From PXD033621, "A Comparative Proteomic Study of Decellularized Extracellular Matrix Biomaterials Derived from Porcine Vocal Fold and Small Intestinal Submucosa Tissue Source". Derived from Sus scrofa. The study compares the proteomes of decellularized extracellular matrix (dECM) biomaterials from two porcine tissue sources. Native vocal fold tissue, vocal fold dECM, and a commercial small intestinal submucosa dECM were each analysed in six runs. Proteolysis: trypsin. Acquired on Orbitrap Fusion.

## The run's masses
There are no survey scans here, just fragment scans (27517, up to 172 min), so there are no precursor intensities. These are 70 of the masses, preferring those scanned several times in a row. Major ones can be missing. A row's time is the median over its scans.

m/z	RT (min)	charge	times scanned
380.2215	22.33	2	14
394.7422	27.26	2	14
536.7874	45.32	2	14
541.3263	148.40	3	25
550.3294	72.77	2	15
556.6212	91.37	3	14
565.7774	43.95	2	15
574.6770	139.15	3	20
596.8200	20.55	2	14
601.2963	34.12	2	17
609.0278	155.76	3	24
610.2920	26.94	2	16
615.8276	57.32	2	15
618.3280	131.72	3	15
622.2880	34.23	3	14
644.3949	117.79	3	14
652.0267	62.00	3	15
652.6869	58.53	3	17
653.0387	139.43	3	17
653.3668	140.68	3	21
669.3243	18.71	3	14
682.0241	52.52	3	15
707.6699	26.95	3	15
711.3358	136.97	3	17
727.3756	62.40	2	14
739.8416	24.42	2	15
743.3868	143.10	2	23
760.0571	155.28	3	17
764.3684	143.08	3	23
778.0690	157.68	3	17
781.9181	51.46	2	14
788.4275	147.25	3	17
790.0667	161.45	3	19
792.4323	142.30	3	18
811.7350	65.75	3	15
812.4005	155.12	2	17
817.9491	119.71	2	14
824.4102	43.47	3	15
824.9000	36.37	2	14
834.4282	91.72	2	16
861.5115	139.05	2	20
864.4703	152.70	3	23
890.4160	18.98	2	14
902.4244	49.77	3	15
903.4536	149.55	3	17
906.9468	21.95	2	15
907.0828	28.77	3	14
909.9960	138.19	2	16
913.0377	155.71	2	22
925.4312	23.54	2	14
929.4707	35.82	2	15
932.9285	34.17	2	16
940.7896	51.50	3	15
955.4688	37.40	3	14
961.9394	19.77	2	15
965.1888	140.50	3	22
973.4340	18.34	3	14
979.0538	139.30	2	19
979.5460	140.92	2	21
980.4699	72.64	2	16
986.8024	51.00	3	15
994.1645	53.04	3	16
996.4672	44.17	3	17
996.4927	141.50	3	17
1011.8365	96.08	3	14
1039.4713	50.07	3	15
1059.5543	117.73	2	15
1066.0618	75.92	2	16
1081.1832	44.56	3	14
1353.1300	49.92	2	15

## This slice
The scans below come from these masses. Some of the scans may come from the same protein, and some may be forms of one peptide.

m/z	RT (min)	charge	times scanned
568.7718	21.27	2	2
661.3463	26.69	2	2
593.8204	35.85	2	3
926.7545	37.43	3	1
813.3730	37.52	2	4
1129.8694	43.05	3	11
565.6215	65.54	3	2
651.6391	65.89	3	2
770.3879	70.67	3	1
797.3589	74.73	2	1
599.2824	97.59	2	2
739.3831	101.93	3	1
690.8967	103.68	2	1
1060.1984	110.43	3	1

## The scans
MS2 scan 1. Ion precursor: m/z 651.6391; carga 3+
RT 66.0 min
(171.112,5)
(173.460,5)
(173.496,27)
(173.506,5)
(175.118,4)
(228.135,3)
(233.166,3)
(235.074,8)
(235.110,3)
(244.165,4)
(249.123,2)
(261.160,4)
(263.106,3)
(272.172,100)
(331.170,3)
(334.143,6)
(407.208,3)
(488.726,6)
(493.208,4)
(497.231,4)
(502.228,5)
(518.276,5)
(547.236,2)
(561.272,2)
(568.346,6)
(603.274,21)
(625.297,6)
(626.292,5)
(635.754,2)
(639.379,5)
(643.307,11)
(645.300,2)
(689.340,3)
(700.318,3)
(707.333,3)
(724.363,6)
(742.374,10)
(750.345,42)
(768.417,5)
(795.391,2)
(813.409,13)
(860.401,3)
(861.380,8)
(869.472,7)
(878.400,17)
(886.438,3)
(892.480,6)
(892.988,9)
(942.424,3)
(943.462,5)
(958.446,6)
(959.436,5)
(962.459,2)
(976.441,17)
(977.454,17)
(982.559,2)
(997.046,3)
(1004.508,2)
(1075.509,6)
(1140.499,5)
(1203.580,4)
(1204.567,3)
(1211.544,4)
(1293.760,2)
Assignment: IGADGTQVAM(diox)VQFTDDPR
ID confidence: 90%
Other candidates: none
Protein: Collagen alpha-1(XIV) chain (A0A480NIR7)
Peak identities:
175.118,y(1)
272.172,y(2)
502.228,y(4)
603.274,y(5)
750.345,y(6)
878.400,y(7)
977.454,y(8)
1140.499,y(9)
1211.544,y(10)
171.112,b(2)
643.307,b(7)
742.374,b(8)
813.409,b(9)
976.441,b(10)
1075.509,b(11)
1203.580,b(12)
860.401,y(7)-H2O
861.380,y(7)-NH3
497.231,b(6)-H2O
625.297,b(7)-H2O
724.363,b(8)-H2O
795.391,b(9)-H2O
958.446,b(10)-H2O
228.135,internal-QV
235.074,internal-AM(diox)
235.110,internal-M(diox)V-CO
249.123,internal-FT
263.106,internal-M(diox)V
334.143,internal-VAM(diox)

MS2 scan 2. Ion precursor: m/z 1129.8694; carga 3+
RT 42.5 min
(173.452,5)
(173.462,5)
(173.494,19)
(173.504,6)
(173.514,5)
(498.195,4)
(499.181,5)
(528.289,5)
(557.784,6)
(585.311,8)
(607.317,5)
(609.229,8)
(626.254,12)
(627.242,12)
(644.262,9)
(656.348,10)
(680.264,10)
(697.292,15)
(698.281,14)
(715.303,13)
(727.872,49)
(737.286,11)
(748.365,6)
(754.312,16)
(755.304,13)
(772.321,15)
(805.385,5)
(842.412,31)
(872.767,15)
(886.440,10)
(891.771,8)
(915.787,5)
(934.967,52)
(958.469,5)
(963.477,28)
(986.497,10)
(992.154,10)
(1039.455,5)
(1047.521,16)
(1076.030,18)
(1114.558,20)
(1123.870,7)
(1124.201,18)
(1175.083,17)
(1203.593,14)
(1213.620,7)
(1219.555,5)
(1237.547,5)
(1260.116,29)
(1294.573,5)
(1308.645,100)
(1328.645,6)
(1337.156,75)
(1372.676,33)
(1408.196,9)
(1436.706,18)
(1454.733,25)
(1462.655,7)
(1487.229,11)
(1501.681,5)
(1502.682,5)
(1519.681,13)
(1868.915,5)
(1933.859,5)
Assignment: no peptide assigned

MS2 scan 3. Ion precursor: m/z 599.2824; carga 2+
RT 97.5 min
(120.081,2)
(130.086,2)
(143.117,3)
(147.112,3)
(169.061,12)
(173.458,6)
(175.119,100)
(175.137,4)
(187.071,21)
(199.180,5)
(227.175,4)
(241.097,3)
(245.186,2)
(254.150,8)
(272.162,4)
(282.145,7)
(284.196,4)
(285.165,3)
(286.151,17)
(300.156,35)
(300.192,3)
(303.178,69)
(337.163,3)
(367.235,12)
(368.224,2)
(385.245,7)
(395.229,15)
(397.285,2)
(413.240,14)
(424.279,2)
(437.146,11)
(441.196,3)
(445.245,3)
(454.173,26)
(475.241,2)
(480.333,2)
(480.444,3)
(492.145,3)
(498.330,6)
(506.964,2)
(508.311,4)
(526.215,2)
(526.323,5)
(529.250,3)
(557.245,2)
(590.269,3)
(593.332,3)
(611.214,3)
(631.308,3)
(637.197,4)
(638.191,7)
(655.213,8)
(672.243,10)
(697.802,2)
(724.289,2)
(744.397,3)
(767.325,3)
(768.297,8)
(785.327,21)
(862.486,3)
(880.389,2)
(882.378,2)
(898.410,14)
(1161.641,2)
Assignment: no reliable match

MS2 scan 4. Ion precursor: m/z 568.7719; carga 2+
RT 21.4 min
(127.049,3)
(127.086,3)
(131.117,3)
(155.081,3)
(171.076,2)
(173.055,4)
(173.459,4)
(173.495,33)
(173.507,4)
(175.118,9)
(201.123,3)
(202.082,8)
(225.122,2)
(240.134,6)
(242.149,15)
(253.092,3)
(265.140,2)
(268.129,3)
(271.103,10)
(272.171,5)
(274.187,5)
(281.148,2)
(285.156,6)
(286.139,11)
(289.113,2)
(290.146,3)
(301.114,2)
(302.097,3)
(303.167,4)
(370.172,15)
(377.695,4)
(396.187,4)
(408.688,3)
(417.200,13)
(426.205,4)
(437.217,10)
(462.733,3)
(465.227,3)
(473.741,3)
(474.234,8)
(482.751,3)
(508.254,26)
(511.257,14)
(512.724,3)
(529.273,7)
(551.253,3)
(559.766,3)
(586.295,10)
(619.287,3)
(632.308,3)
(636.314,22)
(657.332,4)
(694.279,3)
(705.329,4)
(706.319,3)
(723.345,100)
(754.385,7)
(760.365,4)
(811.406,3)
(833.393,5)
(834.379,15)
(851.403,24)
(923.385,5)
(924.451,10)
Assignment: GDLQSQAM(diox)VR
ID confidence: 90%
Other candidates: none
Protein: Collagen alpha-1(XIV) chain (A0A480NIR7)
Peak identities:
175.118,y(1)
274.187,y(2)
437.217,y(3)
508.254,y(4)
636.314,y(5)
723.345,y(6)
851.403,y(7)
426.205,y(7)^2+
482.751,y(8)^2+
173.055,b(2)
286.139,b(3)
619.287,y(5)-NH3
705.329,y(6)-H2O
706.319,y(6)-NH3
833.393,y(7)-H2O
834.379,y(7)-NH3
417.200,y(7)-H2O^2+
473.741,y(8)-H2O^2+
474.234,y(8)-NH3^2+
268.129,b(3)-H2O
396.187,b(4)-H2O
559.766,prec-H2O^2+
242.149,internal-LQ

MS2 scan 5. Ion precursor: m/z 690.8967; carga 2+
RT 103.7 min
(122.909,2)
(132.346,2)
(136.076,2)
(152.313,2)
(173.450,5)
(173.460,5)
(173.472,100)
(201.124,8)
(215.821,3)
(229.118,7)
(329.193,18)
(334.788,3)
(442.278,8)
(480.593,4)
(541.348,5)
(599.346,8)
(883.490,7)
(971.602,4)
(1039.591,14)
Assignment: DLIGVDNLVIPGR
ID confidence: 99%
Other candidates: none
Protein: FERM, ARHGEF and pleckstrin domain-containing protein 1 (A0A480LGS0)
Peak identities:
329.193,y(3)
442.278,y(4)
541.348,y(5)
883.490,y(8)
1039.591,y(10)
229.118,b(2)
201.124,a(2)

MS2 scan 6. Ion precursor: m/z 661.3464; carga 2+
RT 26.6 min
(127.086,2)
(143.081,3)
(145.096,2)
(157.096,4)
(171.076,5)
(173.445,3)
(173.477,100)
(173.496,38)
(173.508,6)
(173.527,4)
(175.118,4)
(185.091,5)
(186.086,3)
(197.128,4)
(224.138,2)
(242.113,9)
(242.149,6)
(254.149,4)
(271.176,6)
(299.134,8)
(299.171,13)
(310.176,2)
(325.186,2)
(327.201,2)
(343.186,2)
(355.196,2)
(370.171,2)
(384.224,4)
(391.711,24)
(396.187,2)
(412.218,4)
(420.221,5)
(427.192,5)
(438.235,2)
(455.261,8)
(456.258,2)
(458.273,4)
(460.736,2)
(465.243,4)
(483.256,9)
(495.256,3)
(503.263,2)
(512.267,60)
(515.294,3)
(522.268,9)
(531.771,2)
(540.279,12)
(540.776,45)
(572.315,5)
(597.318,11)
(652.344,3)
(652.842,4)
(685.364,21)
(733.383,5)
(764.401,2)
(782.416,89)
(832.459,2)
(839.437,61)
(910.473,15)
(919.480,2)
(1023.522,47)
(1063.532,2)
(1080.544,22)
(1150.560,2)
Assignment: GALGP(ox)AGPP(ox)GGP(ox)GLR
ID confidence: 75%
Other candidates: something unlisted, 25%
Protein: Collagen alpha-1(XIV) chain (A0A480NIR7), if the peptide is right
Peak identities:
175.118,y(1)
458.273,y(4)
515.294,y(5)
572.315,y(6)
685.364,y(7)
343.186,y(7)^2+
782.416,y(8)
391.711,y(8)^2+
839.437,y(9)
420.221,y(9)^2+
910.473,y(10)
1023.522,y(11)
512.267,y(11)^2+
1080.544,y(12)
540.776,y(12)^2+
597.318,y(13)^2+
242.149,b(3)
299.171,b(4)
412.218,b(5)
483.256,b(6)
540.279,b(7)
271.176,y(2)-NH3
224.138,b(3)-H2O
465.243,b(6)-H2O
522.268,b(7)-H2O
384.224,a(5)
455.261,a(6)
652.344,prec-H2O^2+
143.081,internal-GP(ox)-CO
157.096,internal-P(ox)A-CO
171.076,internal-GP(ox)
185.091,internal-P(ox)A
242.113,internal-GP(ox)A
299.134,internal-GP(ox)AG
355.196,internal-ALGP(ox)
652.842,prec-H2O^2+ isotope

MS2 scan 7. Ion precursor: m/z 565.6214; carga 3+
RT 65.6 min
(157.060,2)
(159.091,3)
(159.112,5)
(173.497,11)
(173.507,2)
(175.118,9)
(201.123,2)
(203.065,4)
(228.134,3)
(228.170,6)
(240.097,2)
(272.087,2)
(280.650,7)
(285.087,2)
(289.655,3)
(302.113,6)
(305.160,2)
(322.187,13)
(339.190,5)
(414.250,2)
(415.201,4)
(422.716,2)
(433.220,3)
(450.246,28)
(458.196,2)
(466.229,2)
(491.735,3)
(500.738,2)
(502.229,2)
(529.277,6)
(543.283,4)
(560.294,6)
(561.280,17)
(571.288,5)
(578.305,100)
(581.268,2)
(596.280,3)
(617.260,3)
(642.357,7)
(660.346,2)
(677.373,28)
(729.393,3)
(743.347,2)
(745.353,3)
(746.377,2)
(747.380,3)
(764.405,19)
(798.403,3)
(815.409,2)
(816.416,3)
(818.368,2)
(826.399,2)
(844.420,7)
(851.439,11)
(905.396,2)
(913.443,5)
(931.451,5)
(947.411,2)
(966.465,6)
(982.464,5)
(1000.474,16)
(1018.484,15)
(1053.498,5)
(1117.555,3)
Assignment: VKWDISDSSVQQFR
ID confidence: 99%
Other candidates: none
Protein: Collagen alpha-1(XIV) chain (A0A480NIR7)
Peak identities:
175.118,y(1)
322.187,y(2)
450.246,y(3)
578.305,y(4)
289.655,y(4)^2+
677.373,y(5)
339.190,y(5)^2+
764.405,y(6)
851.439,y(7)
966.465,y(8)
1053.498,y(9)
228.170,b(2)
414.250,b(3)
529.277,b(4)
642.357,b(5)
729.393,b(6)
844.420,b(7)
422.716,b(7)^2+
931.451,b(8)
466.229,b(8)^2+
1018.484,b(9)
1117.555,b(10)
305.160,y(2)-NH3
433.220,y(3)-NH3
560.294,y(4)-H2O
561.280,y(4)-NH3
660.346,y(5)-NH3
747.380,y(6)-NH3
913.443,b(8)-H2O
1000.474,b(9)-H2O
500.738,b(9)-H2O^2+
201.123,internal-IS
203.065,internal-SD
228.134,internal-VQ
302.113,internal-WD
415.201,internal-WDI
502.229,internal-WDIS
159.091,W immonium

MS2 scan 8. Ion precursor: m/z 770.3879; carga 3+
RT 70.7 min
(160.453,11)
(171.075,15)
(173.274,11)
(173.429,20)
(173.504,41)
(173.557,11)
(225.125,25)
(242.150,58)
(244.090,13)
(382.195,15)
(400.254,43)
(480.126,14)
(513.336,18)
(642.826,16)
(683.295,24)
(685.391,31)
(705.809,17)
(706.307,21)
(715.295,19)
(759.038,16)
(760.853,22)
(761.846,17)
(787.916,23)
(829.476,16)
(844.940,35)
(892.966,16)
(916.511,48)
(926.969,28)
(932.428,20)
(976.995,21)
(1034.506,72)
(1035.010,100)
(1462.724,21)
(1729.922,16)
Assignment: not identified

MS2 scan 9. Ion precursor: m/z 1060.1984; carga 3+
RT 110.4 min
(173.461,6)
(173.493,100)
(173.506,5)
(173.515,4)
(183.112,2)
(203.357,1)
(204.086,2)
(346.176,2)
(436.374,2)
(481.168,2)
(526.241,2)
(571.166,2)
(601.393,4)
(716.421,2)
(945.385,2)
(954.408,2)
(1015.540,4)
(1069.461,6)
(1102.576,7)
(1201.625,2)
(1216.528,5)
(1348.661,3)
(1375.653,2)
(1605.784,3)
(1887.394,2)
Assignment: VTYLTAQGDPAEEVVGTVM(ox)VSGNQN(deam)DLLLK
ID confidence: 80%
Other candidates: something unlisted, 20%
Protein: Collagen alpha-1(XIV) chain (A0A480NIR7), if the peptide is right
Peak identities:
601.393,y(5)
716.421,y(6)
1015.540,y(9)
1102.576,y(10)
1201.625,y(11)
1348.661,y(12)
1605.784,y(15)
1375.653,b(13)
183.112,b(2)-H2O
346.176,b(3)-H2O

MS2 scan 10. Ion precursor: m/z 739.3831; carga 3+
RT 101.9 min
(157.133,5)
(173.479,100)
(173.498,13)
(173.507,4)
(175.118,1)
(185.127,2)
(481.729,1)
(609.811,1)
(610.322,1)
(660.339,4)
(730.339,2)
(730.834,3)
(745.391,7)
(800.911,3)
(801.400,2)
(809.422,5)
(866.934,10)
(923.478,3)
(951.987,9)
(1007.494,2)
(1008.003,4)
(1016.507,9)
Assignment: ALEGLDQGITEILM(ox)NRP(ox)SAR
ID confidence: 35%
Other candidates: something unlisted, 65%
Protein: Enoyl-CoA hydratase domain containing 2 (ECHDC2, A0A5G2R939), if the peptide is right
Peak identities:
175.118,y(1)
609.811,y(10)^2+
660.339,y(11)^2+
745.391,y(13)^2+
809.422,y(14)^2+
866.934,y(15)^2+
923.478,y(16)^2+
951.987,y(17)^2+
1016.507,y(18)^2+
185.127,b(2)
800.911,y(14)-NH3^2+
1007.494,y(18)-H2O^2+
1008.003,y(18)-NH3^2+
157.133,a(2)

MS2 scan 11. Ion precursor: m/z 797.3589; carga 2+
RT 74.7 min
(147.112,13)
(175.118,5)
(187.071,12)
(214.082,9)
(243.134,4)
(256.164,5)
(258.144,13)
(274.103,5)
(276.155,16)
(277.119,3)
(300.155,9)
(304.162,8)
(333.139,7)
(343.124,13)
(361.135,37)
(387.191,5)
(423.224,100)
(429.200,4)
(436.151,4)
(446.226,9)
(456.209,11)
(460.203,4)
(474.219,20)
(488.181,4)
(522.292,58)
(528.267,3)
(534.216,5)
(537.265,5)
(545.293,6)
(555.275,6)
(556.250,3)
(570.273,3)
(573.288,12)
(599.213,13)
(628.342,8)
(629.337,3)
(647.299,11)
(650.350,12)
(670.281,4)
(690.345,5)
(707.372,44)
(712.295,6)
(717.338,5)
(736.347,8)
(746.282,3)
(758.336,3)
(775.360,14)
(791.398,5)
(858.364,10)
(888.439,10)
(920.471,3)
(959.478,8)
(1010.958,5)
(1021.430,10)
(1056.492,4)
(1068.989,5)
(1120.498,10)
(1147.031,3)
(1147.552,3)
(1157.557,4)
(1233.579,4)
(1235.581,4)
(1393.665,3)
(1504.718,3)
Assignment: SSGEIVYC(triox)GQVFEK
ID confidence: 90%
Other candidates: none
Protein: Large ribosomal subunit protein eL20 (RPL18A, A0A287APR1)
Peak identities:
147.112,y(1)
276.155,y(2)
423.224,y(3)
522.292,y(4)
650.350,y(5)
707.372,y(6)
858.364,y(7)
1021.430,y(8)
1120.498,y(9)
1233.579,y(10)
361.135,b(4)
474.219,b(5)
573.288,b(6)
736.347,b(7)
258.144,y(2)-H2O
690.345,y(6)-NH3
214.082,b(3)-H2O
343.124,b(4)-H2O
456.209,b(5)-H2O
555.275,b(6)-H2O
333.139,a(4)
446.226,a(5)
545.293,a(6)
187.071,internal-GE
243.134,internal-EI
274.103,internal-SGE
277.119,internal-FE
300.155,internal-GEI
436.151,internal-C(triox)GQV

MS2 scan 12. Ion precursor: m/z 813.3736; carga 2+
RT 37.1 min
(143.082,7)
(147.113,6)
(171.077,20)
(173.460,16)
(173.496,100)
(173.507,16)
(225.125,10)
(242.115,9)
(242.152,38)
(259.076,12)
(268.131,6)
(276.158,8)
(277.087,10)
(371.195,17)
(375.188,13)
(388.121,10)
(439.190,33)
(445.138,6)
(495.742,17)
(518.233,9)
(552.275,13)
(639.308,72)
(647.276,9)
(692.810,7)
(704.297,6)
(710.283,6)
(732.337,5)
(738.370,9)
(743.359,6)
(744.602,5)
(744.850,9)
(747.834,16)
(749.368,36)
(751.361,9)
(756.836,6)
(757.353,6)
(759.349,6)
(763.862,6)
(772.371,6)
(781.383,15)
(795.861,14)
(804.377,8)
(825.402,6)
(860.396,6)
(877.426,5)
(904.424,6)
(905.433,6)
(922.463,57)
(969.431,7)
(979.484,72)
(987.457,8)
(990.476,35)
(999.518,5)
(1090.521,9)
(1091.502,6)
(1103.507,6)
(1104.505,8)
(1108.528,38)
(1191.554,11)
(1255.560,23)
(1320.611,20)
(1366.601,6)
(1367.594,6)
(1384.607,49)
Assignment: LQEM(ox)EGPSVSIM(diox)EK
ID confidence: 90%
Other candidates: none
Protein: Collagen alpha-1(XIV) chain (A0A480NIR7)
Peak identities:
147.113,y(1)
276.158,y(2)
439.190,y(3)
552.275,y(4)
639.308,y(5)
738.370,y(6)
825.402,y(7)
922.463,y(8)
979.484,y(9)
1108.528,y(10)
1255.560,y(11)
1384.607,y(12)
692.810,y(12)^2+
756.836,y(13)^2+
242.152,b(2)
371.195,b(3)
518.233,b(4)
647.276,b(5)
704.297,b(6)
987.457,b(9)
905.433,y(8)-NH3
1090.521,y(10)-H2O
1091.502,y(10)-NH3
1320.611,y(12)-CH4SO
1366.601,y(12)-H2O
1367.594,y(12)-NH3
747.834,y(13)-H2O^2+
225.125,b(2)-NH3
781.383,prec-CH4SO^2+
804.377,prec-H2O^2+
242.115,internal-GPS
259.076,internal-EM(ox)-H2O
277.087,internal-EM(ox)

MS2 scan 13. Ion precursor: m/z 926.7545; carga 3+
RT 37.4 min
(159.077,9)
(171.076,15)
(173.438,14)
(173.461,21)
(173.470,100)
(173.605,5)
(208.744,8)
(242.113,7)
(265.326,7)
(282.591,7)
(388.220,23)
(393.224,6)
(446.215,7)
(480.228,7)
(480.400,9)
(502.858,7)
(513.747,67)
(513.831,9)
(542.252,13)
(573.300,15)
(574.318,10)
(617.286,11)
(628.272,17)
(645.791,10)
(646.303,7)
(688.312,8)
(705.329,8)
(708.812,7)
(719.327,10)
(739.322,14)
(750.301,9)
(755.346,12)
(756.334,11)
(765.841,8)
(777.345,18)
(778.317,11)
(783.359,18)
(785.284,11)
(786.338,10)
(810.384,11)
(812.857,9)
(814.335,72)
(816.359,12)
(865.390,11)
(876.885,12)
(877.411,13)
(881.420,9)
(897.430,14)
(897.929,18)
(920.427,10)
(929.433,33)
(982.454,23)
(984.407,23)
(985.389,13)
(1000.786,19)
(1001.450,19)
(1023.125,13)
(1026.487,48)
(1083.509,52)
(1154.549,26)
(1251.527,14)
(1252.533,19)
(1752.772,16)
Assignment: none found

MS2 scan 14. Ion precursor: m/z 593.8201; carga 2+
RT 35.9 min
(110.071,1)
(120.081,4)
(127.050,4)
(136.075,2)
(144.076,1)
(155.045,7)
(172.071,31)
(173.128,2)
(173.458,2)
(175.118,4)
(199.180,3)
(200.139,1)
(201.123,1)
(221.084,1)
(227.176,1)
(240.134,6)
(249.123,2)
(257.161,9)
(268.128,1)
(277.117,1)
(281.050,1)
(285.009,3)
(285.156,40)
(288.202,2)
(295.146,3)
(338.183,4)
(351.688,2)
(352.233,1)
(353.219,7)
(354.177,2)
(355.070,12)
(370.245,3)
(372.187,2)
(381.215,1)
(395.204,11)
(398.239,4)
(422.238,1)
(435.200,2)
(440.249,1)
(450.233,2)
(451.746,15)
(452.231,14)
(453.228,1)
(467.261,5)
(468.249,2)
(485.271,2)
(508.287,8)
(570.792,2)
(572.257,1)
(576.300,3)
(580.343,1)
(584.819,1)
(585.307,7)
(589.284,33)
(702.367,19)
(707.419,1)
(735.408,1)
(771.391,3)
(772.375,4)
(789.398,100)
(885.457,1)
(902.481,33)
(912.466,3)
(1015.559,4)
Assignment: GNLISIHNYR
ID confidence: 99%
Other candidates: none
Protein: Proteoglycan 3 (A0A480R359)
Peak identities:
175.118,y(1)
338.183,y(2)
589.284,y(4)
702.367,y(5)
351.688,y(5)^2+
789.398,y(6)
395.204,y(6)^2+
902.481,y(7)
451.746,y(7)^2+
1015.559,y(8)
508.287,y(8)^2+
172.071,b(2)
285.156,b(3)
398.239,b(4)
485.271,b(5)
735.408,b(7)
435.200,y(3)-NH3
572.257,y(4)-NH3
771.391,y(6)-H2O
772.375,y(6)-NH3
885.457,y(7)-NH3
155.045,b(2)-NH3
268.128,b(3)-NH3
381.215,b(4)-NH3
467.261,b(5)-H2O
468.249,b(5)-NH3
580.343,b(6)-H2O
144.076,a(2)
257.161,a(3)
370.245,a(4)
707.419,a(7)
584.819,prec-H2O^2+
585.307,prec-NH3^2+
173.128,internal-IS-CO
199.180,internal-LI-CO
201.123,internal-IS
227.176,internal-LI
110.071,H immonium
136.075,Y immonium

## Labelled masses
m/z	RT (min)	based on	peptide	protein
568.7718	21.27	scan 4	GDLQSQAM(diox)VR	Collagen alpha-1(XIV) chain (A0A480NIR7)
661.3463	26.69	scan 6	GALGP(ox)AGPP(ox)GGP(ox)GLR (uncertain)	Collagen alpha-1(XIV) chain (A0A480NIR7), if the peptide is right
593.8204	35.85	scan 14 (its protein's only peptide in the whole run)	GNLISIHNYR	Proteoglycan 3 (A0A480R359) (rests on one peptide)
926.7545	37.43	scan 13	no label	-
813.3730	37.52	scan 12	LQEM(ox)EGPSVSIM(diox)EK	Collagen alpha-1(XIV) chain (A0A480NIR7)
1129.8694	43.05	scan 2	no label	-
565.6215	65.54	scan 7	VKWDISDSSVQQFR	Collagen alpha-1(XIV) chain (A0A480NIR7)
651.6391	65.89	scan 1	IGADGTQVAM(diox)VQFTDDPR	Collagen alpha-1(XIV) chain (A0A480NIR7)
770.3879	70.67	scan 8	no label	-
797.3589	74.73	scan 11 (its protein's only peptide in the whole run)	SSGEIVYC(triox)GQVFEK	RPL18A (rests on one peptide)
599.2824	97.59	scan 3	no label	-
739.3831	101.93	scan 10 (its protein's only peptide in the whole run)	ALEGLDQGITEILM(ox)NRP(ox)SAR (only a guess)	ECHDC2, if the peptide is right (rests on one peptide)
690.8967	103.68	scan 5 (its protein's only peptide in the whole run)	DLIGVDNLVIPGR	FERM, ARHGEF and pleckstrin domain-containing protein 1 (A0A480LGS0) (rests on one peptide)
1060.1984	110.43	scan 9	VTYLTAQGDPAEEVVGTVM(ox)VSGNQN(deam)DLLLK (uncertain)	Collagen alpha-1(XIV) chain (A0A480NIR7), if the peptide is right

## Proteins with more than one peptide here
- Scans 1, 4, 7 and 12: 4 peptides of Collagen alpha-1(XIV) chain (A0A480NIR7). These scans cover residues 753-766, 991-1004, 1065-1082 and 1608-1617 of its 1796 residues. Scans 6 and 9 may belong here too.